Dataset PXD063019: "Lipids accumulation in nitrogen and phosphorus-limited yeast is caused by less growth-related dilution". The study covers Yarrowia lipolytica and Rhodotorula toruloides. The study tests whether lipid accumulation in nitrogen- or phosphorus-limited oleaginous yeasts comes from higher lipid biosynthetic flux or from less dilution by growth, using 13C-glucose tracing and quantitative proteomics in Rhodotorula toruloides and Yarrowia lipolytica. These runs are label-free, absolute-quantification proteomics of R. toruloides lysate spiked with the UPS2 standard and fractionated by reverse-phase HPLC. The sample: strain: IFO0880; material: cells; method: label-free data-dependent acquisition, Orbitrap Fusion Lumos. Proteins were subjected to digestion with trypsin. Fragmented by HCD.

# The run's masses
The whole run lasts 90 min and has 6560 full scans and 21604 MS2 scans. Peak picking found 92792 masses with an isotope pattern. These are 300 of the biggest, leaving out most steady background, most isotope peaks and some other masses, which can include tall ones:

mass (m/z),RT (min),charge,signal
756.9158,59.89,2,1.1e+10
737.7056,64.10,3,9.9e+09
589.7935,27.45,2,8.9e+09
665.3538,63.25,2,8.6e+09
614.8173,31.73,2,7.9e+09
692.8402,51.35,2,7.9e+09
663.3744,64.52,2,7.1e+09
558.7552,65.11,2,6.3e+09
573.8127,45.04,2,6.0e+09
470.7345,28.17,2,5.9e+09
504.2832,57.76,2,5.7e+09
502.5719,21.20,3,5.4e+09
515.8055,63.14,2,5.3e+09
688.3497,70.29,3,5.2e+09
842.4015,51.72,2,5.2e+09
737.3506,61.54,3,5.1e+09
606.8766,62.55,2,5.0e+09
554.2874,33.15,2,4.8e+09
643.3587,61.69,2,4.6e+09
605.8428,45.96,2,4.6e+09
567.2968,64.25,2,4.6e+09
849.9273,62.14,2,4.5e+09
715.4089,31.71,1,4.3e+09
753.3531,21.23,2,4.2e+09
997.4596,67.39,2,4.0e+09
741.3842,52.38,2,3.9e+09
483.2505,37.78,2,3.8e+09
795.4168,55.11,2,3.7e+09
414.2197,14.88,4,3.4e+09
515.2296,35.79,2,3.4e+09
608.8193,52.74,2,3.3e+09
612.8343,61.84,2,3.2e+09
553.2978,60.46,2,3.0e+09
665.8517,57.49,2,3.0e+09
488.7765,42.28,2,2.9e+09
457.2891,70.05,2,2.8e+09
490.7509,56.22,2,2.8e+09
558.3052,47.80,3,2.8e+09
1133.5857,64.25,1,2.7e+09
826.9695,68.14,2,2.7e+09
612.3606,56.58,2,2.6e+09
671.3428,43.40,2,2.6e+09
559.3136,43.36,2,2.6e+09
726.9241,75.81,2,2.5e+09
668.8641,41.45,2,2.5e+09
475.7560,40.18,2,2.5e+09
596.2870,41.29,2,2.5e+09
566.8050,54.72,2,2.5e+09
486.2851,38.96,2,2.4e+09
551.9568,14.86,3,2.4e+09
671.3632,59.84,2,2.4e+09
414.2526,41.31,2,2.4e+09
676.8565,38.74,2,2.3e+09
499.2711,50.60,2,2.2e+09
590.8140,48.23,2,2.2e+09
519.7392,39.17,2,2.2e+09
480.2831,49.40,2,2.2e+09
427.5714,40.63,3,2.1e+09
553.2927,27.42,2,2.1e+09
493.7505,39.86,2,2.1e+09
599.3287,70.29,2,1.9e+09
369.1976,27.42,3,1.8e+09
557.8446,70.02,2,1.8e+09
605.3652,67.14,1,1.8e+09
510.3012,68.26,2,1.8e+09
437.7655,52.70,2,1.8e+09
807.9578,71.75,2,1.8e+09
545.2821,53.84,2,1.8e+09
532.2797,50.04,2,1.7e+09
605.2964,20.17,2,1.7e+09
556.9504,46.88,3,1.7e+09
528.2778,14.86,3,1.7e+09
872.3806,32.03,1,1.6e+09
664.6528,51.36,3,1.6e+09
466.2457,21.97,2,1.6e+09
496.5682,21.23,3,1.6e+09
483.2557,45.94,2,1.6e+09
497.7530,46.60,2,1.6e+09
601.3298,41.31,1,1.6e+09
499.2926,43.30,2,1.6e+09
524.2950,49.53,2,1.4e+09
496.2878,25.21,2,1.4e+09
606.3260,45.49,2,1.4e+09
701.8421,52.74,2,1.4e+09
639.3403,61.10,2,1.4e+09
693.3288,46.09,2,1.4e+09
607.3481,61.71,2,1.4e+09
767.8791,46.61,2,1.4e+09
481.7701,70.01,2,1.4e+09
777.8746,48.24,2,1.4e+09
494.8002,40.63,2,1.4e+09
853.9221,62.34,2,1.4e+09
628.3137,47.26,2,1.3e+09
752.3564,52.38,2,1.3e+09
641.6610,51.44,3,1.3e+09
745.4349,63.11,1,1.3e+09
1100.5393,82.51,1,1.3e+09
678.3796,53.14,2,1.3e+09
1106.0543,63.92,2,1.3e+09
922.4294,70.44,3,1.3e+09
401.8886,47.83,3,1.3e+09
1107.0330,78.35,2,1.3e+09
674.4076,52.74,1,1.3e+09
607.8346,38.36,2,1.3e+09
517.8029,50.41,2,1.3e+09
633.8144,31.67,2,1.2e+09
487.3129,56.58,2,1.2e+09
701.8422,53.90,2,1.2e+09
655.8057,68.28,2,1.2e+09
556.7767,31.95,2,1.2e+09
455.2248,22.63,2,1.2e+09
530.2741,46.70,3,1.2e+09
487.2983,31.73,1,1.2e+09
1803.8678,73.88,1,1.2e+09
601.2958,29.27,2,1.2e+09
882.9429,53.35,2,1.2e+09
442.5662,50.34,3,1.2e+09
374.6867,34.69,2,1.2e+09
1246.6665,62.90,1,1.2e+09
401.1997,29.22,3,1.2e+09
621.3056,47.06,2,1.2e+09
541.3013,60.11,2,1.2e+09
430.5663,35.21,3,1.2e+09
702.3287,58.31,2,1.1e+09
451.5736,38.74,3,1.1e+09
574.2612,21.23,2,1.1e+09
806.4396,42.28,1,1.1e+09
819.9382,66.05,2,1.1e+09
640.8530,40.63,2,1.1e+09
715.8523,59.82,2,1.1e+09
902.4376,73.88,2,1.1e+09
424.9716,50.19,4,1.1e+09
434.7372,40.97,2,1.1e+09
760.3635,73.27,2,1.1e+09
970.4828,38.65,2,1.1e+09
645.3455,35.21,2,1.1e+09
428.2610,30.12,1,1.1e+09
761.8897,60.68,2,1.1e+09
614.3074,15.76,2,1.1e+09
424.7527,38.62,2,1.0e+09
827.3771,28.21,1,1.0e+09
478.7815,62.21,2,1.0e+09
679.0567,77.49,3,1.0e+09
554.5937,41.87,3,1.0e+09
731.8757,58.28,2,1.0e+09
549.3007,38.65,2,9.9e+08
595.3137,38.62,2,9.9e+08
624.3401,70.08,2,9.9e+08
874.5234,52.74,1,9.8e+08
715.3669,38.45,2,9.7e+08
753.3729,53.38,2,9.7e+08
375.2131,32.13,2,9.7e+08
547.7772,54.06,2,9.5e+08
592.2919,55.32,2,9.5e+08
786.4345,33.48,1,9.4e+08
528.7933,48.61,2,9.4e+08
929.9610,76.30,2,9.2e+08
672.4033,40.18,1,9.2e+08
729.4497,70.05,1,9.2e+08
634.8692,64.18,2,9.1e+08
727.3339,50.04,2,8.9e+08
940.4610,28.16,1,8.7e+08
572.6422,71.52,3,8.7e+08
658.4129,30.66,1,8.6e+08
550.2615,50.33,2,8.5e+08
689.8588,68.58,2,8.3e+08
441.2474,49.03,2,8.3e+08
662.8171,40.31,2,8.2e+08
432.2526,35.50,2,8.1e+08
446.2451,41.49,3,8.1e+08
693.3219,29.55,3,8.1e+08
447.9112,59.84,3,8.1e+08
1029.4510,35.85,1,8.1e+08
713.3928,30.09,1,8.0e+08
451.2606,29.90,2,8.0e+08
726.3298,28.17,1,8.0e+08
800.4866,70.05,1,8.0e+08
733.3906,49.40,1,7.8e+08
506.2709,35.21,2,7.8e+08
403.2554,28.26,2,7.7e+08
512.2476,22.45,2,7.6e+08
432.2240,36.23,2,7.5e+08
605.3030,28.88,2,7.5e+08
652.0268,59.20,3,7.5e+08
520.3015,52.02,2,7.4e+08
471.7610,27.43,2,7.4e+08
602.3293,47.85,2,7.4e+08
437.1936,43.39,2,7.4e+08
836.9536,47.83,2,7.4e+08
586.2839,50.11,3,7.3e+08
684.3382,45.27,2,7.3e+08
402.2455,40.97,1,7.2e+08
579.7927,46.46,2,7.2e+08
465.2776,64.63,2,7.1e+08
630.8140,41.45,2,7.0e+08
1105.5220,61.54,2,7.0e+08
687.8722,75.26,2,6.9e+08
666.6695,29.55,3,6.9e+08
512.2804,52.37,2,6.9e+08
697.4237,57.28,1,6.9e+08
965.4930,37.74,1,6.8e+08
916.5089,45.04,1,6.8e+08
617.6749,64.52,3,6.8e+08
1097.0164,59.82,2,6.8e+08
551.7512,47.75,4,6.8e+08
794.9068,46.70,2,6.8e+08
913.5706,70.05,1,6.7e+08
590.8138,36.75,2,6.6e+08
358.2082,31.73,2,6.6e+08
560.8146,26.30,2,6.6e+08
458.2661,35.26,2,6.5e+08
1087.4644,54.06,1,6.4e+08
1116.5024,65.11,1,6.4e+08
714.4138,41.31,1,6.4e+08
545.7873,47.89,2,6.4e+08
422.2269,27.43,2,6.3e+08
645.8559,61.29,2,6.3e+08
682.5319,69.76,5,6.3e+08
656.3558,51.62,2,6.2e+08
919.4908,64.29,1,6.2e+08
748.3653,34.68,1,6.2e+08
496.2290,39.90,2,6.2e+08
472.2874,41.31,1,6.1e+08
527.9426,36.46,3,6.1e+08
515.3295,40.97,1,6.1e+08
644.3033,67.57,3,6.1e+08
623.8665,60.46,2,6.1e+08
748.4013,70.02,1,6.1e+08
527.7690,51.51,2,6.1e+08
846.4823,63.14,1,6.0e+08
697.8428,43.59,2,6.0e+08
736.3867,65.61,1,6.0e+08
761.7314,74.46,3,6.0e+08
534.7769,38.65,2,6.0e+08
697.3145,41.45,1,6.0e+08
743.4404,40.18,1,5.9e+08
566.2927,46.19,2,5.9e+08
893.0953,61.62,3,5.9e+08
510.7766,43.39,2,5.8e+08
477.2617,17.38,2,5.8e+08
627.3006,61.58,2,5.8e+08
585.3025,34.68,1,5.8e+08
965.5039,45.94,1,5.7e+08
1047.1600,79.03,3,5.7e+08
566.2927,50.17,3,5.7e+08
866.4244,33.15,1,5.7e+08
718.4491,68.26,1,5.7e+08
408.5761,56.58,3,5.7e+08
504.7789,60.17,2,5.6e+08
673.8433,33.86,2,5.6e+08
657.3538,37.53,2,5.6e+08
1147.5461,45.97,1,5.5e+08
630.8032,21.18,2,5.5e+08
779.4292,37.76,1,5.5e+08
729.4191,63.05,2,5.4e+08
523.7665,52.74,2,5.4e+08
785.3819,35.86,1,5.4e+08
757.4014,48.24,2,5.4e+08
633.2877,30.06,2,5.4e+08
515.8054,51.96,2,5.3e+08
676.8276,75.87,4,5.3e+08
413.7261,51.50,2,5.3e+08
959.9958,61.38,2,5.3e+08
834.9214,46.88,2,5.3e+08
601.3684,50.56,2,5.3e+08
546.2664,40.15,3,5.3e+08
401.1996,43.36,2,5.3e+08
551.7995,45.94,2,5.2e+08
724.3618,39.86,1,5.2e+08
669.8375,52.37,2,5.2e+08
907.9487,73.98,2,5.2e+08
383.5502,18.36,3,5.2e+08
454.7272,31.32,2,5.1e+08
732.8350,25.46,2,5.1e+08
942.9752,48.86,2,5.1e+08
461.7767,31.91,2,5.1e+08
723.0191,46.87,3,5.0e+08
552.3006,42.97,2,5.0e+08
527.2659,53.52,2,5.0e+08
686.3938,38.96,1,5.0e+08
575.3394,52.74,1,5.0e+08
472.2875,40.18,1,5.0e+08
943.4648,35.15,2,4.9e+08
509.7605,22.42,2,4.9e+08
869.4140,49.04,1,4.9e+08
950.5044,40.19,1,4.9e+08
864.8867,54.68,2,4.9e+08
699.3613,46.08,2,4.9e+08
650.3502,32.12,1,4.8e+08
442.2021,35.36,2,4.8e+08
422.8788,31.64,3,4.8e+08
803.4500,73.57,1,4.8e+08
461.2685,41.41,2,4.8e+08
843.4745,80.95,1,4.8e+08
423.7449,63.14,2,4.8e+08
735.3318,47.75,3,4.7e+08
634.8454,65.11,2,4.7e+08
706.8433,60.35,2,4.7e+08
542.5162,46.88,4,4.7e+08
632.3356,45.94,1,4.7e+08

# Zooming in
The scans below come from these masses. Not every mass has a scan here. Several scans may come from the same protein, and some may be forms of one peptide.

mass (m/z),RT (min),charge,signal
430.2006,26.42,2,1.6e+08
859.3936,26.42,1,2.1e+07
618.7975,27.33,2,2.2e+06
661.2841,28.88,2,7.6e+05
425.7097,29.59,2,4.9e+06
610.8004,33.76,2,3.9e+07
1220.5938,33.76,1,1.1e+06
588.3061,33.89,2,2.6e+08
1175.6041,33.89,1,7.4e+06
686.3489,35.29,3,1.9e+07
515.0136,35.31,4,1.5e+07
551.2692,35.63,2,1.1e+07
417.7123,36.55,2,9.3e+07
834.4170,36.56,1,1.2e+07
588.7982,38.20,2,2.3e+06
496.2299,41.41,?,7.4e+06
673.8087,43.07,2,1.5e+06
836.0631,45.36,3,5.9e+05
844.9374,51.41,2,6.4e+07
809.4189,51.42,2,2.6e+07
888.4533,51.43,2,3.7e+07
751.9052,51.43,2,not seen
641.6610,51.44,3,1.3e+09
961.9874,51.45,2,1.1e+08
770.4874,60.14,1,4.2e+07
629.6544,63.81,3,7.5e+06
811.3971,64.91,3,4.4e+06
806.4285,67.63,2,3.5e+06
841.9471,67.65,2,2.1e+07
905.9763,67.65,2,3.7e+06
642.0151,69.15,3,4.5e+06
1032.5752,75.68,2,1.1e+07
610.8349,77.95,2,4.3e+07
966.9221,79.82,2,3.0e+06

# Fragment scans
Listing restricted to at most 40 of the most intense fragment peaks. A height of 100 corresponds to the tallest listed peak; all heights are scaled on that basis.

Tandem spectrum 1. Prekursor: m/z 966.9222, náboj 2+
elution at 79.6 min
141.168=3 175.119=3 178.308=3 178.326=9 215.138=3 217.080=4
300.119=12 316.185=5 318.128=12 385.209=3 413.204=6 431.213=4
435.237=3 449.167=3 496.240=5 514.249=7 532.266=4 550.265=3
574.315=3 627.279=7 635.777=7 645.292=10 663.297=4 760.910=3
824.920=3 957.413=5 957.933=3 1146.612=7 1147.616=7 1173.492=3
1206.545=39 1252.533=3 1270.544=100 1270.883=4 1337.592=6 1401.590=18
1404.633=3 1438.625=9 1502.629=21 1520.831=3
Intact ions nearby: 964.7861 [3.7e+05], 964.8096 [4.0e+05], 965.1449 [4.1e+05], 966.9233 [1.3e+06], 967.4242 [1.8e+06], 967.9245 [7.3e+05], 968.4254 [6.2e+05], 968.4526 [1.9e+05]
First choice: TDTITMPTDEMFDLM(+15.99)R, high
Fragment annotation: y1 = 175.119, y3 = 435.237, y4 = 550.265, y7 = 957.413, y9 = 1173.492, y10 = 1270.544, y10^2+ = 635.777, y11 = 1401.590, y12 = 1502.629, b2 = 217.080, b3 = 318.128, b4 = 431.213, b5 = 532.266, b6 = 663.297, y10-64 = 1206.545, y10-18 = 1252.533, y11-64 = 1337.592, y12-64 = 1438.625, b3-18 = 300.119, b4-18 = 413.204, b5-18 = 514.249, b6-18 = 645.292, internal-TI = 215.138, internal-TIT = 316.185

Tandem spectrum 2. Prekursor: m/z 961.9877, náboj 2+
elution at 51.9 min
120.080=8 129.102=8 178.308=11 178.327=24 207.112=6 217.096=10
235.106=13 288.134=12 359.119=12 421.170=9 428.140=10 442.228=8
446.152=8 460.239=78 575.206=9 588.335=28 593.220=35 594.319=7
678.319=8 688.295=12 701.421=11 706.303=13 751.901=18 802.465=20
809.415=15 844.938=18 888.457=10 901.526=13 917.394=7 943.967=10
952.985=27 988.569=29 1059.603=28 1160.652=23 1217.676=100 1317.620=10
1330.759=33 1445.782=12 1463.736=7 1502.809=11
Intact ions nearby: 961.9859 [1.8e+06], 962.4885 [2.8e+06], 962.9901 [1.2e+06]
First choice: FSADGDIGTASVTLKPTDK, high
Fragment annotation: y4 = 460.239, y5 = 588.335, y6 = 701.421, y7 = 802.465, y8 = 901.526, y9 = 988.569, y10 = 1059.603, y11 = 1160.652, y12 = 1217.676, y13 = 1330.759, y14 = 1445.782, y15 = 1502.809, y15^2+ = 751.901, y16^2+ = 809.415, y17^2+ = 844.938, y18^2+ = 888.457, b2 = 235.106, b4 = 421.170, b6 = 593.220, b7 = 706.303, b15 = 1463.736, y1-18 = 129.102, y4-18 = 442.228, b2-18 = 217.096, b3-18 = 288.134, b6-18 = 575.206, b7-18 = 688.295, b10-18 = 917.394, b14-18 = 1317.620, a2 = 207.112, parent-18^2+ = 952.985, internal-ADGD = 359.119, imm F = 120.080

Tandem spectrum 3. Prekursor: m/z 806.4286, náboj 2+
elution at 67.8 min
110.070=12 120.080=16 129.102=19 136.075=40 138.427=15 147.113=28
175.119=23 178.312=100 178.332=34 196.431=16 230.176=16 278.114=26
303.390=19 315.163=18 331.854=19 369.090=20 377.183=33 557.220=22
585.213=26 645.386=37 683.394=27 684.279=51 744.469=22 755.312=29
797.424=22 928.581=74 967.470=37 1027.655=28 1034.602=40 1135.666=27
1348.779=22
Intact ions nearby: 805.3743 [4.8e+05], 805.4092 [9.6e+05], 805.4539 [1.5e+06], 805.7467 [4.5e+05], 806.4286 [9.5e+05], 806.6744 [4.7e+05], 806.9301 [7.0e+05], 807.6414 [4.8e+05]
First choice: MDNSHVALVSLNLAK, high
Fragment annotation: y1 = 147.113, y6 = 645.386, y7 = 744.469, y9 = 928.581, y10 = 1027.655, y13^2+ = 683.394, b5 = 585.213, b6 = 684.279, b7 = 755.312, b9 = 967.470, y1-18 = 129.102, y13-17 = 1348.779, parent-18^2+ = 797.424, imm H = 110.070

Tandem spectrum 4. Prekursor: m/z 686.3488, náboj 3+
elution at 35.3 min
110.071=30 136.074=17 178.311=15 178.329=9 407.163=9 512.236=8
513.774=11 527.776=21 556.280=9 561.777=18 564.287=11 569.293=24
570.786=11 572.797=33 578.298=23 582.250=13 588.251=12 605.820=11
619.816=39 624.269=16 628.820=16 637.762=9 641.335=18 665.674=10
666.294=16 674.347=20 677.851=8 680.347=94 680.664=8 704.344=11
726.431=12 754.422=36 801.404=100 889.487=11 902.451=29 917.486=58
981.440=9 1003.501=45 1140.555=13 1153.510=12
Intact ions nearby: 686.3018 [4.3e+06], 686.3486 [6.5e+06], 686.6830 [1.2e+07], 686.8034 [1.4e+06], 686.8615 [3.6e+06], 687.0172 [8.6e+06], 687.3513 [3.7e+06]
First choice: RQEAGVIYHTTPGGQVMGR, fairly high
Fragment annotation: y7 = 704.344, y8 = 801.404, y9 = 902.451, y10 = 1003.501, y11 = 1140.555, y11^2+ = 570.786, b6 = 641.335, b7 = 754.422, b8 = 917.486, b9^2+ = 527.776, b10^2+ = 578.298, b11^2+ = 628.820, y11-18^2+ = 561.777, b10-18^2+ = 569.293, b11-18^2+ = 619.816, a8 = 889.487, parent-18^3+ = 680.347, parent-17^3+ = 680.664, imm H = 110.071, imm Y = 136.074

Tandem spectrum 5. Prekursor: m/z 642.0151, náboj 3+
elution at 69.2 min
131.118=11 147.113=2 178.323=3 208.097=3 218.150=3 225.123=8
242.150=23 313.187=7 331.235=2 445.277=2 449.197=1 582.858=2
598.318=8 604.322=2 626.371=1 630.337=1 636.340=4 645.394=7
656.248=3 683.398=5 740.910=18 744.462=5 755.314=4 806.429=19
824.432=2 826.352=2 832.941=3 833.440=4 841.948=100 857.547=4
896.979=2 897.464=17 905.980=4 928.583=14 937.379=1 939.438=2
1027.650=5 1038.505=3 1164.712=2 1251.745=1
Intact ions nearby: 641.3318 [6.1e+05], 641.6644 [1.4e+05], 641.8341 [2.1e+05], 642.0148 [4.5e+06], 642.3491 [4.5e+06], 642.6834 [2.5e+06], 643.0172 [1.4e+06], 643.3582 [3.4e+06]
Compared with scan 3, this peptide measures about 312.18 Da heavier. Shared peaks include that scan's y1, y6, y7, y9, y10 and y13^2+.
First choice: LQAMDNSHVALVSLNLAK, high
Fragment annotation: y1 = 147.113, y2 = 218.150, y3 = 331.235, y4 = 445.277, y6 = 645.394, y7 = 744.462, y8 = 857.547, y9 = 928.583, y10 = 1027.650, y11 = 1164.712, y11^2+ = 582.858, y12 = 1251.745, y12^2+ = 626.371, y13^2+ = 683.398, y14^2+ = 740.910, y15^2+ = 806.429, y16^2+ = 841.948, y17^2+ = 905.980, y17^3+ = 604.322, b2 = 242.150, b3 = 313.187, b8^2+ = 449.197, y16-18^2+ = 832.941, y16-17^2+ = 833.440, y17-18^2+ = 896.979, y17-17^2+ = 897.464, b2-17 = 225.123, parent-17^3+ = 636.340

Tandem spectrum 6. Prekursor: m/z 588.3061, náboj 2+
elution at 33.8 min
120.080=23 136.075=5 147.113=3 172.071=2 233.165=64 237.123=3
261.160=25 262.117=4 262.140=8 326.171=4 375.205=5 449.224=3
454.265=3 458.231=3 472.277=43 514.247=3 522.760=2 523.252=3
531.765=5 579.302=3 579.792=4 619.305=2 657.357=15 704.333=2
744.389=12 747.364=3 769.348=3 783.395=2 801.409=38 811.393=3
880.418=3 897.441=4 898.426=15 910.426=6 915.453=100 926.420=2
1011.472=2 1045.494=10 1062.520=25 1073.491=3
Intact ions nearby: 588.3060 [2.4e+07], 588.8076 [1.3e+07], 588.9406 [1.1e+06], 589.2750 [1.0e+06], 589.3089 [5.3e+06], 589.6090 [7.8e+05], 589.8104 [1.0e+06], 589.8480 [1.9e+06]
First choice: IFNGSGQPIDK, high
Fragment annotation: y1 = 147.113, y2 = 262.140, y4 = 472.277, y6 = 657.357, y7 = 744.389, y8 = 801.409, y9 = 915.453, y9^2+ = 458.231, y10 = 1062.520, y10^2+ = 531.765, b2 = 261.160, b3 = 375.205, b7 = 704.333, y4-18 = 454.265, y8-18 = 783.395, y9-17 = 898.426, y9-18^2+ = 449.224, y10-17 = 1045.494, y10-18^2+ = 522.760, y10-17^2+ = 523.252, b9-17 = 897.441, a2 = 233.165, parent-18^2+ = 579.302, parent-17^2+ = 579.792, internal-NG = 172.071, internal-FN = 262.117, internal-PID = 326.171, imm F = 120.080

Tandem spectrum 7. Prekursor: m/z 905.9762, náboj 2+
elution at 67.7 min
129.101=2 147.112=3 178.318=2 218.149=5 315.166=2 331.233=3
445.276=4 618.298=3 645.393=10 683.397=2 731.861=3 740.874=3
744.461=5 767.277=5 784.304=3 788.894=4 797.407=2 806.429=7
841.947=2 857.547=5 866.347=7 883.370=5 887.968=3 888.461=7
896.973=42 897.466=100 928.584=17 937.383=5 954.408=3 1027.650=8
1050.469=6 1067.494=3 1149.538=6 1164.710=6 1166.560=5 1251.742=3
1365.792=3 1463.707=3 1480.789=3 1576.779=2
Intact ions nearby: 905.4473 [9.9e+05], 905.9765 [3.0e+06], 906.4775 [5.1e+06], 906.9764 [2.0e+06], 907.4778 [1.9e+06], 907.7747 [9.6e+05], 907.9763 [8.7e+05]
Compared with scan 5, this peptide measures about 113.09 Da lighter. The peaks in common include scan 5's y8, y9, y10, y11, y12, y13^2+, y15^2+ and y16^2+.
First choice: QAMDNSHVALVSLNLAK, high
Fragment annotation: y1 = 147.112, y2 = 218.149, y3 = 331.233, y4 = 445.276, y6 = 645.393, y7 = 744.461, y8 = 857.547, y9 = 928.584, y10 = 1027.650, y11 = 1164.710, y12 = 1251.742, y13 = 1365.792, y13^2+ = 683.397, y15^2+ = 806.429, y16^2+ = 841.947, b7 = 784.304, b8 = 883.370, b9 = 954.408, b10 = 1067.494, b11 = 1166.560, b15^2+ = 797.407, y1-18 = 129.101, b7-17 = 767.277, b8-17 = 866.347, b9-17 = 937.383, b10-17 = 1050.469, b11-17 = 1149.538, b12-18^2+ = 618.298, b14-17 = 1463.707, b14-18^2+ = 731.861, b15-17 = 1576.779, b15-17^2+ = 788.894, parent-18^2+ = 896.973, parent-17^2+ = 897.466, internal-SLN = 315.166

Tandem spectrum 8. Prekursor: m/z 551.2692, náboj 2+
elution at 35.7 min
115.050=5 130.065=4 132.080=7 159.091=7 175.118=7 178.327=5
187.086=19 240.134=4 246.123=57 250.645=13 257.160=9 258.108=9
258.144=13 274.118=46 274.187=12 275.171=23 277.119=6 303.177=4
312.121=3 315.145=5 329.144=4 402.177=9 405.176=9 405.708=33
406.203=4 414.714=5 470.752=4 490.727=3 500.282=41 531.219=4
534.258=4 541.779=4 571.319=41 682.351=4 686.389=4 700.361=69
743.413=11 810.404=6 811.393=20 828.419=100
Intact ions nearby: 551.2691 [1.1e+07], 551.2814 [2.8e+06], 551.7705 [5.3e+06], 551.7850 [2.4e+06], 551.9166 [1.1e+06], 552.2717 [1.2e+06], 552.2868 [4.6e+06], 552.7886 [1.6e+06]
First choice: SWQEAPEVR, high
Fragment annotation: y1 = 175.118, y2 = 274.187, y4 = 500.282, y4^2+ = 250.645, y5 = 571.319, y6 = 700.361, y7 = 828.419, y7^2+ = 414.714, b2 = 274.118, b3 = 402.177, b4 = 531.219, y2-17 = 257.160, y6-18 = 682.351, y7-18 = 810.404, y7-17 = 811.393, y7-18^2+ = 405.708, y7-17^2+ = 406.203, a2 = 246.123, internal-QE = 258.108, internal-WQ = 315.145, internal-QEA = 329.144, imm W = 159.091

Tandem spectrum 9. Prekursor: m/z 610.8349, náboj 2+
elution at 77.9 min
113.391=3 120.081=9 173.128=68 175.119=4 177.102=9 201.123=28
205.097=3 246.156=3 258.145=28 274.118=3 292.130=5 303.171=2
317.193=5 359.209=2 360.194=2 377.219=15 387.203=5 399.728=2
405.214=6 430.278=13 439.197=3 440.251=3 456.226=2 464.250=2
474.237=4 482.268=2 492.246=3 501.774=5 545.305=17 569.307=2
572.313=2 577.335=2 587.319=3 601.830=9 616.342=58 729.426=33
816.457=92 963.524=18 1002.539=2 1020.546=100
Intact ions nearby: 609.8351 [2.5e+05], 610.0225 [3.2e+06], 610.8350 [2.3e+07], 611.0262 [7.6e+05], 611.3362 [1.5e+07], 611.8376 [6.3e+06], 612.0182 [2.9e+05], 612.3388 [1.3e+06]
First choice: SLGFSIADLAAR, high
Fragment annotation: y1 = 175.119, y2 = 246.156, y3 = 317.193, y4 = 430.278, y5 = 545.305, y6 = 616.342, y7 = 729.426, y8 = 816.457, y9 = 963.524, y9^2+ = 482.268, y10 = 1020.546, b2 = 201.123, b3 = 258.145, b4 = 405.214, b5 = 492.246, y8-18^2+ = 399.728, y10-18 = 1002.539, y10-18^2+ = 501.774, b4-18 = 387.203, b5-18 = 474.237, b6-18 = 587.319, a2 = 173.128, a4 = 377.219, a5 = 464.250, parent-18^2+ = 601.830, internal-GF-28 = 177.102, internal-GF = 205.097, internal-GFS-18 = 274.118, internal-GFS = 292.130, imm F = 120.081

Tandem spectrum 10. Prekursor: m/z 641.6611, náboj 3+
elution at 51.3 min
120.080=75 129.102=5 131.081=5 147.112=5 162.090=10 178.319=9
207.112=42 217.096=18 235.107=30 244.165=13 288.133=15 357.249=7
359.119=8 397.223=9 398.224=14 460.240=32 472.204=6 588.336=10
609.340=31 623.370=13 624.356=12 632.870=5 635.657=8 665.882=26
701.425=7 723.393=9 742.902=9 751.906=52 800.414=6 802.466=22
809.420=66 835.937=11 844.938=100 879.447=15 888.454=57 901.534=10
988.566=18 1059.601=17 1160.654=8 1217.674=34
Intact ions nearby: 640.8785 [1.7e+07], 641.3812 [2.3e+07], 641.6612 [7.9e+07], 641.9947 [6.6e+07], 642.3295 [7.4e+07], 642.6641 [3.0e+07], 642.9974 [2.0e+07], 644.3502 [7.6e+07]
Same neutral mass as scan 2, at another charge. The peaks in common include scan 2's y9, y10, y11, y12, y15^2+, y16^2+, y17^2+ and y18^2+.
First choice: FSADGDIGTASVTLKPTDK, high
Fragment annotation: y1 = 147.112, y4 = 460.240, y5 = 588.336, y6 = 701.425, y7 = 802.466, y8 = 901.534, y9 = 988.566, y10 = 1059.601, y11 = 1160.654, y12 = 1217.674, y12^2+ = 609.340, y13^2+ = 665.882, y14^2+ = 723.393, y15^2+ = 751.906, y16^2+ = 809.420, y17^2+ = 844.938, y18^2+ = 888.454, b2 = 235.107, y1-18 = 129.102, y15-18^2+ = 742.902, y16-18^2+ = 800.414, y17-18^2+ = 835.937, y18-18^2+ = 879.447, b2-18 = 217.096, b3-18 = 288.133, a2 = 207.112, parent-18^3+ = 635.657, internal-ADGD = 359.119, imm F = 120.080

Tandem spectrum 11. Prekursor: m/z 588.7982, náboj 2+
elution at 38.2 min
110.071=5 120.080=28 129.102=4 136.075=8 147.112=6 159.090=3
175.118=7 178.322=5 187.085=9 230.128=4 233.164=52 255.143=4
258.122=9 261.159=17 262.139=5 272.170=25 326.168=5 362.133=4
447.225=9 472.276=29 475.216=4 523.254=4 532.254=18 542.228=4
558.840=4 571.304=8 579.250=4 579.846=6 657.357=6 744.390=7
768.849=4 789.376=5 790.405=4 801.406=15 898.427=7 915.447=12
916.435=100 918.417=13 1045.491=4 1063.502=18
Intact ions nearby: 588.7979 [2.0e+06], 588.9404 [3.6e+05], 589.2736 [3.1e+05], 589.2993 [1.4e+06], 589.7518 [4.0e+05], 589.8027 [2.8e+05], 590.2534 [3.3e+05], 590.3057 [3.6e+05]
Against scan 6, this peptide measures about 0.98 Da heavier. The peaks in common include that scan's b2, y1, y2, y4, y6, y7 and y8. Shifted by that mass, divided by the ion's charge: scan 6's y9 to 916.435, y10 to 1063.502, y10^2+ to 532.254.
First choice: IFN(+0.98)GSGQPIDK, high
Fragment annotation: y1 = 147.112, y2 = 262.139, y4 = 472.276, y6 = 657.357, y7 = 744.390, y8 = 801.406, y9 = 916.435, y10 = 1063.502, y10^2+ = 532.254, b2 = 261.159, b9 = 915.447, y1-18 = 129.102, y10-18 = 1045.491, y10-18^2+ = 523.254, b9-17 = 898.427, a2 = 233.164, internal-PID = 326.168, imm F = 120.080

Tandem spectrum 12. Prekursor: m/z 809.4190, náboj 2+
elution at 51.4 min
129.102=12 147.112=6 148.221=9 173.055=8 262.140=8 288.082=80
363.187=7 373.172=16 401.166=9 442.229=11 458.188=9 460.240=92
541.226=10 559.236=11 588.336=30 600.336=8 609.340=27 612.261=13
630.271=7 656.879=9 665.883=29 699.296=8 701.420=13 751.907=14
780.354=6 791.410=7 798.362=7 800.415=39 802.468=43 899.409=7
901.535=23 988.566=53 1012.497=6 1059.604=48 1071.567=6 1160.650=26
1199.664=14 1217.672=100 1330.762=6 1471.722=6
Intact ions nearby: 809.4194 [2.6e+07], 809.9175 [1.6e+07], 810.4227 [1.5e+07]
Compared with scan 2, the neutral mass is about 305.14 Da lighter. The two peak together, so the shorter may have broken off the longer in the ion source. Recurring here: that scan's y7, y8, y9, y10, y11, y12, y13 and y15^2+. Shifted by that mass: that scan's b6 to 288.082 (b3 here), b7 to 401.166 (b4 here).
First choice: DGDIGTASVTLKPTDK, high
Fragment annotation: y1 = 147.112, y2 = 262.140, y3 = 363.187, y4 = 460.240, y5 = 588.336, y6 = 701.420, y7 = 802.468, y8 = 901.535, y9 = 988.566, y10 = 1059.604, y11 = 1160.650, y12 = 1217.672, y12^2+ = 609.340, y13 = 1330.762, y13^2+ = 665.883, y15^2+ = 751.907, b2 = 173.055, b3 = 288.082, b4 = 401.166, b5 = 458.188, b6 = 559.236, b7 = 630.271, b15 = 1471.722, y1-18 = 129.102, y4-18 = 442.229, y12-18 = 1199.664, y12-18^2+ = 600.336, y13-18^2+ = 656.879, b6-18 = 541.226, b7-18 = 612.261, b8-18 = 699.296, b9-18 = 798.362, b10-18 = 899.409, b11-18 = 1012.497, a4 = 373.172, parent-18^2+ = 800.415

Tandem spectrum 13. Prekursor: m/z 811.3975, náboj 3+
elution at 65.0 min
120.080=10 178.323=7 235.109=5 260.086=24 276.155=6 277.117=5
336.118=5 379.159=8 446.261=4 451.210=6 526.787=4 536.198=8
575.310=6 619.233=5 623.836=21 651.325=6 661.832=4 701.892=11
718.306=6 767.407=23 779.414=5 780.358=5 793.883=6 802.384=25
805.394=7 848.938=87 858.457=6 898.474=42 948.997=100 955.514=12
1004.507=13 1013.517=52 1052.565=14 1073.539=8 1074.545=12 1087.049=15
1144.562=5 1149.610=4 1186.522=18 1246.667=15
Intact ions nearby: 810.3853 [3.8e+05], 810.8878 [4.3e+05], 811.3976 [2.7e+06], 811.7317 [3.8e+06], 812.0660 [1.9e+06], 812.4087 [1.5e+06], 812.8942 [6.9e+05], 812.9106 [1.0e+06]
First choice: SGDFETVYMRPPPPPSDIAVEK, high
Fragment annotation: y2 = 276.155, y4 = 446.261, y8 = 858.457, y9 = 955.514, y10 = 1052.565, y10^2+ = 526.787, y11 = 1149.610, y11^2+ = 575.310, y12 = 1246.667, y12^2+ = 623.836, y13^2+ = 701.892, y14^2+ = 767.407, y15^2+ = 848.938, y16^2+ = 898.474, y17^2+ = 948.997, y18^2+ = 1013.517, y19^2+ = 1087.049, y20^2+ = 1144.562, b3 = 260.086, b5 = 536.198, b10 = 1186.522, y18-18^2+ = 1004.507, b6-18 = 619.233, b7-18 = 718.306, parent-18^3+ = 805.394, internal-FE = 277.117, internal-YMR = 451.210, imm F = 120.080

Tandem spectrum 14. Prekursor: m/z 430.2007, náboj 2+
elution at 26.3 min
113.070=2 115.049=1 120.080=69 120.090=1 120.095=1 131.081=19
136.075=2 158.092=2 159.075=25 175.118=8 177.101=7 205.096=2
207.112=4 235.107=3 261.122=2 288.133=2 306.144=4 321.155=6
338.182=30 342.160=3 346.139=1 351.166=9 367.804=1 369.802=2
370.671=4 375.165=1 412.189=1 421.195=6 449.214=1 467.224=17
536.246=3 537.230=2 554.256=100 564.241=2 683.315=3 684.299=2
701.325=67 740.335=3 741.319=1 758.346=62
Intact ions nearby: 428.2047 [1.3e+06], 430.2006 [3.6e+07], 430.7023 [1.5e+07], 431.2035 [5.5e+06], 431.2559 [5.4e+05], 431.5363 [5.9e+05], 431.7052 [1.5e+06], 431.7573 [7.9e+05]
First choice: TGFSEYR, high
Fragment annotation: y1 = 175.118, y2 = 338.182, y3 = 467.224, y4 = 554.256, y5 = 701.325, y5^2+ = 351.166, y6 = 758.346, b2 = 159.075, b3 = 306.144, y1-17 = 158.092, y2-17 = 321.155, y3-18 = 449.214, y4-18 = 536.246, y4-17 = 537.230, y5-18 = 683.315, y5-17 = 684.299, y5-18^2+ = 342.160, y6-18 = 740.335, y6-17 = 741.319, y6-18^2+ = 370.671, b3-18 = 288.133, b4-18 = 375.165, a2 = 131.081, parent-18^2+ = 421.195, internal-GF-28 = 177.101, internal-GF = 205.096, internal-FS-28 = 207.112, internal-FS = 235.107, imm F = 120.080, imm Y = 136.075

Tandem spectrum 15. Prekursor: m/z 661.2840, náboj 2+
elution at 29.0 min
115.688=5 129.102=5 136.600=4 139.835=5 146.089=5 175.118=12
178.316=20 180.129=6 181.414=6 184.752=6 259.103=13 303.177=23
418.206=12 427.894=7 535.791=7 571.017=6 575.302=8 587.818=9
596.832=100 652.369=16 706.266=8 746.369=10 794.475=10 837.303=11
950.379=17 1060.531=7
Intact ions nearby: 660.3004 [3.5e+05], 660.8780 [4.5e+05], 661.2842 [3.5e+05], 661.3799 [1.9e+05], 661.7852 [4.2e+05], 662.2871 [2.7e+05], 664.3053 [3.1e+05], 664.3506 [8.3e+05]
First choice: SNGIIMHC(+47.98)DGAR, fairly high
Fragment annotation: y1 = 175.118, y3 = 303.177, y4 = 418.206, y6 = 706.266, y7 = 837.303, y8 = 950.379, b3 = 259.103

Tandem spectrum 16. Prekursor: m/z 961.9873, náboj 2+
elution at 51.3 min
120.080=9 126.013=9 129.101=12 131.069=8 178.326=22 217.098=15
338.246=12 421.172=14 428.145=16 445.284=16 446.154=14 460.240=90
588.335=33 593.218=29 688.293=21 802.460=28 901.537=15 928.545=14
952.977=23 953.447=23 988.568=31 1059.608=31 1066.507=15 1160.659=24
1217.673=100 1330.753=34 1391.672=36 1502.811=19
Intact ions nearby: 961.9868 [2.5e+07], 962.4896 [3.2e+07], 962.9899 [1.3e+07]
The same precursor as scan 2. Shared peaks include scan 2's y7, y8, y9, y10, y11, y12, y13 and y15.
First choice: FSADGDIGTASVTLKPTDK, high
Fragment annotation: y4 = 460.240, y5 = 588.335, y7 = 802.460, y8 = 901.537, y9 = 988.568, y10 = 1059.608, y11 = 1160.659, y12 = 1217.673, y13 = 1330.753, y15 = 1502.811, b4 = 421.172, b6 = 593.218, y1-18 = 129.101, b2-18 = 217.098, b7-18 = 688.293, parent-18^2+ = 952.977, imm F = 120.080

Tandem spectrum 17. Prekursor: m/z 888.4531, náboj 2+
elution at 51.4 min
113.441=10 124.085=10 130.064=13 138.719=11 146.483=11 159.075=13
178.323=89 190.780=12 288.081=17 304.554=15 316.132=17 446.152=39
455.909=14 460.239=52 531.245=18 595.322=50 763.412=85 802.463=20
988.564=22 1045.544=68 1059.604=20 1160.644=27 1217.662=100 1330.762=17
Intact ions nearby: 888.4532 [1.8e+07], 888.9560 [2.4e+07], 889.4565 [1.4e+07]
Against scan 16, this peptide measures about 147.07 Da lighter. The two peak together, so the shorter may have broken off the longer in the ion source. Recurring here: that scan's y4, y7, y9, y10, y11, y12 and y13. Moved by the same mass: that scan's b6 to 446.152 (b5 here).
First choice: SADGDIGTASVTLKPTDK, fairly high
Fragment annotation: y4 = 460.239, y7 = 802.463, y9 = 988.564, y10 = 1059.604, y11 = 1160.644, y12 = 1217.662, y13 = 1330.762, b2 = 159.075, b5 = 446.152, internal-DGD = 288.081

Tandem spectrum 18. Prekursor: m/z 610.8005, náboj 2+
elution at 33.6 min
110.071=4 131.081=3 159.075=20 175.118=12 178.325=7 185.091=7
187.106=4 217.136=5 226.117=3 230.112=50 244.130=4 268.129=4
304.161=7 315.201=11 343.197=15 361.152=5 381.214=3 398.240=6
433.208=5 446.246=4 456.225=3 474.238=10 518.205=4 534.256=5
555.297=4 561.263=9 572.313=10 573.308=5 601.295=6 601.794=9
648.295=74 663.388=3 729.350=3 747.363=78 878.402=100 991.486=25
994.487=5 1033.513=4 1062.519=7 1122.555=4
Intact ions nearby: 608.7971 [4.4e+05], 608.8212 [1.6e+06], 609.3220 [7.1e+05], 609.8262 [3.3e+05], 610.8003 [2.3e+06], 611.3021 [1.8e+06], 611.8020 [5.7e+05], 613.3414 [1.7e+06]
First choice: TGALMVSQEER, high
Fragment annotation: y1 = 175.118, y2 = 304.161, y3 = 433.208, y4 = 561.263, y5 = 648.295, y6 = 747.363, y7 = 878.402, y8 = 991.486, y9 = 1062.519, b2 = 159.075, b3 = 230.112, b4 = 343.197, b5 = 474.238, b6 = 573.308, y6-18 = 729.350, b5-18 = 456.225, b6-18 = 555.297, a2 = 131.081, a4 = 315.201, parent-18^2+ = 601.794, internal-VS = 187.106

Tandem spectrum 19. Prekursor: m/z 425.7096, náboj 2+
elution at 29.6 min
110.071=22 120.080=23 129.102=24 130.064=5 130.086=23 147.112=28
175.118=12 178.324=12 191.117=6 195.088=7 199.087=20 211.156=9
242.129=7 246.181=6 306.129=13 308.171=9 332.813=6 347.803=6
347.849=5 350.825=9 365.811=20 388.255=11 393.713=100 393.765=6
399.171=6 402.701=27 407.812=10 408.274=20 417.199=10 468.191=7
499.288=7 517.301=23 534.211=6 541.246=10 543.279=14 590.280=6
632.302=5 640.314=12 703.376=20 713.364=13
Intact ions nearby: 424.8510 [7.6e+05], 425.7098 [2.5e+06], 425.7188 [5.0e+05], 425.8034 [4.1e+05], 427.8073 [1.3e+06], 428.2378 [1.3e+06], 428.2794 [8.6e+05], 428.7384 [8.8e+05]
First choice: M(+15.99)WEAAVK, high
Fragment annotation: y1 = 147.112, y2 = 246.181, y4 = 388.255, y5 = 517.301, y6 = 703.376, b4 = 534.211, y1-18 = 129.102, y1-17 = 130.086, y5-18 = 499.288, a2 = 306.129, parent-64^2+ = 393.713, parent-17^2+ = 417.199

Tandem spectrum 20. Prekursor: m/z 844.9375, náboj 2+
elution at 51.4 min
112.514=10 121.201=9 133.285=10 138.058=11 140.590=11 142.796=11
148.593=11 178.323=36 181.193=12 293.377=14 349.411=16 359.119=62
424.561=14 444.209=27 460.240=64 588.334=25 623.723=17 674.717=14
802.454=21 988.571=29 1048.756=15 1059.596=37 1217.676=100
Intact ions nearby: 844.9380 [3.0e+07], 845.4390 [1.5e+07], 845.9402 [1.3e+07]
Against scan 12, this peptide measures about 71.04 Da heavier. The two peak together, so the shorter may have broken off the longer in the ion source. The peaks in common include scan 12's y4, y5, y7, y9, y10 and y12. Shifted by that mass: that scan's b3 to 359.119 (b4 here).
First choice: ADGDIGTASVTLKPTDK, fairly high
Fragment annotation: y4 = 460.240, y5 = 588.334, y7 = 802.454, y9 = 988.571, y10 = 1059.596, y12 = 1217.676, b4 = 359.119

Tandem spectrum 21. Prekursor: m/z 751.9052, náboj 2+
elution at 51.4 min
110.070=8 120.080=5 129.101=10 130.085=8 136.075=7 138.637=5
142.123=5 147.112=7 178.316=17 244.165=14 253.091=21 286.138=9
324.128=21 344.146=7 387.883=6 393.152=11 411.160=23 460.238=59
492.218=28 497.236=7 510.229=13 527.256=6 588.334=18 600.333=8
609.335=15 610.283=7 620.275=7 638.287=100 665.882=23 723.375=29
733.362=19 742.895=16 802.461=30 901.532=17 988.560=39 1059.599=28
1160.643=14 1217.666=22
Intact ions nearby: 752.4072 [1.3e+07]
Compared with scan 12, the neutral mass is about 115.03 Da lighter. Recurring here: that scan's y7, y8, y9, y10, y11, y12, y12^2+ and y13^2+. Moved by the same mass: scan 12's b4 to 286.138 (b3 here).
First choice: GDIGTASVTLKPTDK, high
Fragment annotation: y1 = 147.112, y4 = 460.238, y5 = 588.334, y7 = 802.461, y8 = 901.532, y9 = 988.560, y10 = 1059.599, y11 = 1160.643, y12 = 1217.666, y12^2+ = 609.335, y13^2+ = 665.882, b3 = 286.138, y1-18 = 129.101, y1-17 = 130.085, y12-18^2+ = 600.333, b6-18 = 497.236, parent-18^2+ = 742.895

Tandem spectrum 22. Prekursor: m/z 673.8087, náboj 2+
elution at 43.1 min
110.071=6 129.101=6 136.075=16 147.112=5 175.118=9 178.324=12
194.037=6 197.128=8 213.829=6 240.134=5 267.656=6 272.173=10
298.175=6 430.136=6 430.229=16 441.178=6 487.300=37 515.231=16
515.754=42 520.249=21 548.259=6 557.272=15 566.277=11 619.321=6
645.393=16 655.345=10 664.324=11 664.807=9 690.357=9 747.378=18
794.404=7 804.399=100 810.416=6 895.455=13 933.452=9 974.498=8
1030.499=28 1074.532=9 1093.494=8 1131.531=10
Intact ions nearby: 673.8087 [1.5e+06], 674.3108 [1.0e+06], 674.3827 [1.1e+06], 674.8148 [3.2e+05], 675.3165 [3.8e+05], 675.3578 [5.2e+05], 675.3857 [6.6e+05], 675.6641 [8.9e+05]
First choice: GSC(+125.05)GIGGGIGGGSSR, high
Fragment annotation: y1 = 175.118, y6 = 520.249, y8 = 690.357, y9 = 747.378, y10 = 804.399, y12 = 974.498, b4 = 430.136, parent-18^2+ = 664.807

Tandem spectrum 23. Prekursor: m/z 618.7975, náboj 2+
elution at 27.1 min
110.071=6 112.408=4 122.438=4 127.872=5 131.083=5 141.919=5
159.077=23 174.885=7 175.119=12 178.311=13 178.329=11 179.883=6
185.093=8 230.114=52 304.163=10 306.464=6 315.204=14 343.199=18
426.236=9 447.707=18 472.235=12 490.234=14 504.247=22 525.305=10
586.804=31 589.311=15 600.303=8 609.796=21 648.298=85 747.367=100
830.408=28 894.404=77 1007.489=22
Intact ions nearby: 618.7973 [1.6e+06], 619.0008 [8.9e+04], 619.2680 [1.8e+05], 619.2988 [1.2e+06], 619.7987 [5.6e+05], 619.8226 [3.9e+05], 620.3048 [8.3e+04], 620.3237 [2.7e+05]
Relative to scan 18, this peptide measures about 15.99 Da heavier. Shared peaks include scan 18's b2, b3, b4, y1, y2, y5 and y6. Shifted by that mass: that scan's b5 to 490.234, b6 to 589.311, y7 to 894.404, y8 to 1007.489.
First choice: TGALM(+15.99)VSQEER, high
Fragment annotation: y1 = 175.119, y2 = 304.163, y5 = 648.298, y6 = 747.367, y7 = 894.404, y7^2+ = 447.707, y8 = 1007.489, y8^2+ = 504.247, b2 = 159.077, b3 = 230.114, b4 = 343.199, b5 = 490.234, b6 = 589.311, y7-64 = 830.408, b5-64 = 426.236, b6-64 = 525.305, a2 = 131.083, a4 = 315.204, parent-64^2+ = 586.804, parent-18^2+ = 609.796

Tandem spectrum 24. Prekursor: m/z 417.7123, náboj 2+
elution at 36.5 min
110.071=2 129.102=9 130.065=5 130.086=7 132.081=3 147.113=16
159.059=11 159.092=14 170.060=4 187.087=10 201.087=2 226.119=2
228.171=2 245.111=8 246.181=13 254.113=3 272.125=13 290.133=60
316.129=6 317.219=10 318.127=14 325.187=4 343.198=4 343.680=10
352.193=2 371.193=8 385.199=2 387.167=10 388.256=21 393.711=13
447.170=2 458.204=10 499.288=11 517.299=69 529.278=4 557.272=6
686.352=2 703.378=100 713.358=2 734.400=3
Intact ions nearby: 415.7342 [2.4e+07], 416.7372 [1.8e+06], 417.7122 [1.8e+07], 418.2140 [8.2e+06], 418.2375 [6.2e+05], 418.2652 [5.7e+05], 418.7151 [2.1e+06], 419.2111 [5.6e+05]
Compared with scan 19, this peptide measures about 15.99 Da lighter. Recurring here: that scan's y1, y2, y4, y5 and y6.
First choice: MWEAAVK, high
Fragment annotation: y1 = 147.113, y2 = 246.181, y3 = 317.219, y4 = 388.256, y5 = 517.299, y6 = 703.378, y6^2+ = 352.193, b2 = 318.127, b3 = 447.170, y1-18 = 129.102, y1-17 = 130.086, y2-18 = 228.171, y5-18 = 499.288, y6-17 = 686.352, y6-17^2+ = 343.680, a2 = 290.133, internal-EA = 201.087, internal-EAA-18 = 254.113, internal-EAA = 272.125, internal-WE = 316.129, internal-EAAV = 371.193, internal-WEA = 387.167, internal-WEAA = 458.204, imm W = 159.092

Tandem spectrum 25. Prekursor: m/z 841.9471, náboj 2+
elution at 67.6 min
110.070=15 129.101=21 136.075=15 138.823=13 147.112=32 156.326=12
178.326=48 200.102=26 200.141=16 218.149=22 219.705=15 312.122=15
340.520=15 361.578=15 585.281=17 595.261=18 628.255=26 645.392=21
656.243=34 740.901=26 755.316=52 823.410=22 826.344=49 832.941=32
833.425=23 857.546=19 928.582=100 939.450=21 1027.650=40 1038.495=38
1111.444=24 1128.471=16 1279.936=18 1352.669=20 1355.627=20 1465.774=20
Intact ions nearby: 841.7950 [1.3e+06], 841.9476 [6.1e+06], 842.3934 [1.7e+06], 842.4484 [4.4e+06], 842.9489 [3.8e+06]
Relative to scan 3, the neutral mass is about 71.04 Da heavier. The two peak together, so the shorter may have broken off the longer in the ion source. Shared peaks include scan 3's y1, y6, y9 and y10. Moved by the same mass: scan 3's b5 to 656.243 (b6 here), b6 to 755.316 (b7 here), b7 to 826.344 (b8 here), b9 to 1038.495 (b10 here).
First choice: AMDNSHVALVSLNLAK, high
Fragment annotation: y1 = 147.112, y2 = 218.149, y6 = 645.392, y8 = 857.546, y9 = 928.582, y10 = 1027.650, y14^2+ = 740.901, b6 = 656.243, b7 = 755.316, b8 = 826.344, b9 = 939.450, b10 = 1038.495, b13 = 1352.669, b14 = 1465.774, y1-18 = 129.101, y2-18 = 200.141, a6 = 628.255, parent-18^2+ = 832.941, parent-17^2+ = 833.425, imm H = 110.070

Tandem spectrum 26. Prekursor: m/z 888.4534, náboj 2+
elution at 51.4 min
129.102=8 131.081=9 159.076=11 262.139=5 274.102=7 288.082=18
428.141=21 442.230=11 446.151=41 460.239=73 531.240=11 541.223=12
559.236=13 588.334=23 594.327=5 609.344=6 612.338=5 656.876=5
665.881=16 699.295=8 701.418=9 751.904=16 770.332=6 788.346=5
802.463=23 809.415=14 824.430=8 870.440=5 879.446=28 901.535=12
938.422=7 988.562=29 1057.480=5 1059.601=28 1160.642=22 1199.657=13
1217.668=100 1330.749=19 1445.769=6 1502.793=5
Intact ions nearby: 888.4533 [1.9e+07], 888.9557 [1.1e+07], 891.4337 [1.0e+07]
Same precursor as scan 17 and at about the same time. Recurring here: scan 17's b5, y4, y7, y9, y10, y11, y12 and y13.
First choice: SADGDIGTASVTLKPTDK, high
Fragment annotation: y2 = 262.139, y4 = 460.239, y5 = 588.334, y6 = 701.418, y7 = 802.463, y8 = 901.535, y9 = 988.562, y10 = 1059.601, y11 = 1160.642, y12 = 1217.668, y12^2+ = 609.344, y13 = 1330.749, y13^2+ = 665.881, y14 = 1445.769, y15 = 1502.793, y15^2+ = 751.904, y16^2+ = 809.415, b2 = 159.076, b3 = 274.102, b5 = 446.151, b6 = 559.236, b9 = 788.346, y1-18 = 129.102, y4-18 = 442.230, y12-18 = 1199.657, y13-18^2+ = 656.876, b5-18 = 428.141, b6-18 = 541.223, b8-18 = 699.295, b9-18 = 770.332, b12-18 = 1057.480, a2 = 131.081, a6 = 531.240, parent-18^2+ = 879.446, internal-DGD = 288.082

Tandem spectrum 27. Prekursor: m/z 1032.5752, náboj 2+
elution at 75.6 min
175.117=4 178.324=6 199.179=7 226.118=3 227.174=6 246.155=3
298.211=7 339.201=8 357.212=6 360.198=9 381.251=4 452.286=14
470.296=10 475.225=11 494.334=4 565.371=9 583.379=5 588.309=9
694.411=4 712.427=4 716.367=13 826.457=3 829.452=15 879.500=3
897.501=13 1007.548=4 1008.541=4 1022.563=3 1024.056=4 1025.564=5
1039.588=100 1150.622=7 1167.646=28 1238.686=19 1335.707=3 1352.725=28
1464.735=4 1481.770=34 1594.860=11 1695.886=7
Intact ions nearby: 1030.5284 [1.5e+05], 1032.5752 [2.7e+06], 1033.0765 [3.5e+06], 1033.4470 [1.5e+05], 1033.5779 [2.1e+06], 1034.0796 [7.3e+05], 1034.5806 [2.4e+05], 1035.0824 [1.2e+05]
First choice: IIAATIENAQPILQIDNAR, high
Fragment annotation: y1 = 175.117, y2 = 246.155, y3 = 360.198, y4 = 475.225, y5 = 588.309, y6 = 716.367, y7 = 829.452, y9 = 1039.588, y10 = 1167.646, y11 = 1238.686, y12 = 1352.725, y13 = 1481.770, y14 = 1594.860, y15 = 1695.886, b2 = 227.174, b3 = 298.211, b5 = 470.296, b6 = 583.379, b7 = 712.427, b8 = 826.457, b9 = 897.501, b10 = 1025.564, y9-17 = 1022.563, y10-17 = 1150.622, y12-17 = 1335.707, y13-17 = 1464.735, b5-18 = 452.286, b6-18 = 565.371, b7-18 = 694.411, b9-18 = 879.500, b10-18 = 1007.548, b10-17 = 1008.541, a2 = 199.179, parent-17^2+ = 1024.056, internal-QP = 226.118, internal-QPI = 339.201, internal-IAAT = 357.212

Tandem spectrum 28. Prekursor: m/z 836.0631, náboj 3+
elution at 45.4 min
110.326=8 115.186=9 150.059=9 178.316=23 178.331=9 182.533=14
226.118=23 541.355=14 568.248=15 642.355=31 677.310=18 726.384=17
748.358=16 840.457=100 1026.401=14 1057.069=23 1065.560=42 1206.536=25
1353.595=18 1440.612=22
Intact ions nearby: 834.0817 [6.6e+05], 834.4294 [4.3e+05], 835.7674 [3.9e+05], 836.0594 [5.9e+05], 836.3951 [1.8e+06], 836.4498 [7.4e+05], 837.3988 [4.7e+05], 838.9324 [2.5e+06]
First choice: LFTHYTEENAM(+15.99)SPQPTPEIQR via the M+1 peak, fairly high
Fragment annotation: y5 = 642.355, y7 = 840.457, y9 = 1065.560, b9^2+ = 568.248, b10 = 1206.536, b11 = 1353.595, b12 = 1440.612, y6-17 = 726.384, internal-PQ = 226.118

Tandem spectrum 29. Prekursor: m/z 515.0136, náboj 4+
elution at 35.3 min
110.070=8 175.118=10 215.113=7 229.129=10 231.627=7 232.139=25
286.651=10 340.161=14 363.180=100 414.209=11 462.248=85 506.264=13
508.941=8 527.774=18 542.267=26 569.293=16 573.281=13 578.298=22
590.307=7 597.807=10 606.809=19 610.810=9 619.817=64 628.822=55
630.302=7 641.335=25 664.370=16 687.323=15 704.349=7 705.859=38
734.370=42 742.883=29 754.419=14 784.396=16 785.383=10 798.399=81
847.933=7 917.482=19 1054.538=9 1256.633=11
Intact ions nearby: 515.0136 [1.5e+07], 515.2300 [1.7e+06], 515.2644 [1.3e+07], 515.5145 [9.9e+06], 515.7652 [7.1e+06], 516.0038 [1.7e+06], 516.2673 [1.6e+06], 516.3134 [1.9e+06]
The same neutral mass as scan 4, at another charge and at about the same time. The peaks in common include scan 4's b6, b7, b8, b9^2+, b10^2+, b11^2+ and y7.
First choice: RQEAGVIYHTTPGGQVMGR, high
Fragment annotation: y1 = 175.118, y2 = 232.139, y3 = 363.180, y4 = 462.248, y4^2+ = 231.627, y5 = 590.307, y7 = 704.349, b3 = 414.209, b5 = 542.267, b6 = 641.335, b7 = 754.419, b8 = 917.482, b9 = 1054.538, b9^2+ = 527.774, b10^2+ = 578.298, b11 = 1256.633, b11^2+ = 628.822, b13^2+ = 705.859, b14^2+ = 734.370, b15^2+ = 798.399, b16^2+ = 847.933, y2-17 = 215.113, y5-17 = 573.281, y6-17 = 630.302, y7-17 = 687.323, b10-18^2+ = 569.293, b11-18^2+ = 619.817, internal-HTT = 340.161, imm H = 110.070

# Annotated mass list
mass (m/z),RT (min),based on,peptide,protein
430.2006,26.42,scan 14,TGFSEYR,DNA sliding clamp PCNA (A0A2T0A2Z8)
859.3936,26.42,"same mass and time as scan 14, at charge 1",TGFSEYR,DNA sliding clamp PCNA (A0A2T0A2Z8)
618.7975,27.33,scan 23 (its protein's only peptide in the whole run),TGALM(+15.99)VSQEER,N(6)-L-threonylcarbamoyladenine synthase (A0A0K3CI45) (rests on one peptide)
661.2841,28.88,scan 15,SNGIIMHC(+47.98)DGAR,FGENESH: predicted gene_8.424 protein (A0A0K3CIB7)
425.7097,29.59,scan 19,M(+15.99)WEAAVK,FGENESH: predicted gene_8.424 protein (A0A0K3CIB7)
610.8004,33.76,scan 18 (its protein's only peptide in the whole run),TGALMVSQEER,N(6)-L-threonylcarbamoyladenine synthase (A0A0K3CI45) (rests on one peptide)
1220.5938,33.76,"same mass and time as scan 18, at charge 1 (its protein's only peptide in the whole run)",TGALMVSQEER,N(6)-L-threonylcarbamoyladenine synthase (A0A0K3CI45) (rests on one peptide)
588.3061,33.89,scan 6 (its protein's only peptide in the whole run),IFNGSGQPIDK,Vacuolar proton pump subunit B (A0A061BL90) (rests on one peptide)
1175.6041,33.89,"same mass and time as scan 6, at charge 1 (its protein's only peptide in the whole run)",IFNGSGQPIDK,Vacuolar proton pump subunit B (A0A061BL90) (rests on one peptide)
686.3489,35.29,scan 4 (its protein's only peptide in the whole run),RQEAGVIYHTTPGGQVMGR,BY PROTMAP: gi|647395139|emb|CDR36340.1| RHTO0S02e00650g1_1 [Rhodosporidium toruloides] (A0A0K3CR44) (rests on one peptide)
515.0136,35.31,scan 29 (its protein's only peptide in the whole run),RQEAGVIYHTTPGGQVMGR,BY PROTMAP: gi|647395139|emb|CDR36340.1| RHTO0S02e00650g1_1 [Rhodosporidium toruloides] (A0A0K3CR44) (rests on one peptide)
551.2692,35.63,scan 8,SWQEAPEVR,RNA helicase (A0A061AMY7)
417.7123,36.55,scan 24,MWEAAVK,FGENESH: predicted gene_8.424 protein (A0A0K3CIB7)
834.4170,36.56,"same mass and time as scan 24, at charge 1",MWEAAVK,FGENESH: predicted gene_8.424 protein (A0A0K3CIB7)
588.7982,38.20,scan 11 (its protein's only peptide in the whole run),IFN(+0.98)GSGQPIDK,Vacuolar proton pump subunit B (A0A061BL90) (rests on one peptide)
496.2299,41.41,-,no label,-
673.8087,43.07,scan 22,GSC(+125.05)GIGGGIGGGSSR,"KRT16 of Homo sapiens (or a close relative), a contaminant"
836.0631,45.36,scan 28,LFTHYTEENAM(+15.99)SPQPTPEIQR via the M+1 peak,RNA helicase (A0A061AMY7)
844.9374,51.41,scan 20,ADGDIGTASVTLKPTDK,DNA sliding clamp PCNA (A0A2T0A2Z8)
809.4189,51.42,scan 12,DGDIGTASVTLKPTDK,DNA sliding clamp PCNA (A0A2T0A2Z8)
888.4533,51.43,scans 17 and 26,SADGDIGTASVTLKPTDK,DNA sliding clamp PCNA (A0A2T0A2Z8)
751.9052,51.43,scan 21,GDIGTASVTLKPTDK,DNA sliding clamp PCNA (A0A2T0A2Z8)
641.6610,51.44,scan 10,FSADGDIGTASVTLKPTDK,DNA sliding clamp PCNA (A0A2T0A2Z8)
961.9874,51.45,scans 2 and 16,FSADGDIGTASVTLKPTDK,DNA sliding clamp PCNA (A0A2T0A2Z8)
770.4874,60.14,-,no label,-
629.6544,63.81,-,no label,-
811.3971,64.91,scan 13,SGDFETVYMRPPPPPSDIAVEK,RNA helicase (A0A061AMY7)
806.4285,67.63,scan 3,MDNSHVALVSLNLAK,DNA sliding clamp PCNA (A0A2T0A2Z8)
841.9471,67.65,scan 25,AMDNSHVALVSLNLAK,DNA sliding clamp PCNA (A0A2T0A2Z8)
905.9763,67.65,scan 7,QAMDNSHVALVSLNLAK,DNA sliding clamp PCNA (A0A2T0A2Z8)
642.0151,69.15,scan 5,LQAMDNSHVALVSLNLAK,DNA sliding clamp PCNA (A0A2T0A2Z8)
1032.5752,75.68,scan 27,IIAATIENAQPILQIDNAR,"KRT16 of Homo sapiens (or a close relative), a contaminant"
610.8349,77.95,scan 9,SLGFSIADLAAR,FGENESH: predicted gene_8.424 protein (A0A0K3CIB7)
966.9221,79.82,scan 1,TDTITMPTDEMFDLM(+15.99)R,FGENESH: predicted gene_8.424 protein (A0A0K3CIB7)

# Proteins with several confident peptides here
- Scans 1, 9, 15, 19 and 24: 4 peptides of FGENESH: predicted gene_8.424 protein (FGENESH: predicted gene_8.424, A0A0K3CIB7). These scans cover residues 63-78, 217-235 and 344-355 of its 433 residues.
- Scans 2, 3, 5, 7, 10, 12, 14, 16, 17, 20, 21, 25 and 26: 10 peptides of DNA sliding clamp PCNA (AAT19DRAFT_16318, A0A2T0A2Z8). These scans cover residues 37-61 and 169-187 of its 390 residues.
- Scans 8, 13 and 28: 3 peptides of RNA helicase (RHTO0S_03e09934g, A0A061AMY7). These scans cover residues 108-129, 247-255 and 1099-1119 of its 1507 residues.
- Scans 22 and 27: 2 peptides of Keratin, type I cytoskeletal 16 (KRT16, P08779, Homo sapiens), a common contaminant. These scans cover residues 16-30 and 178-196 of its 473 residues.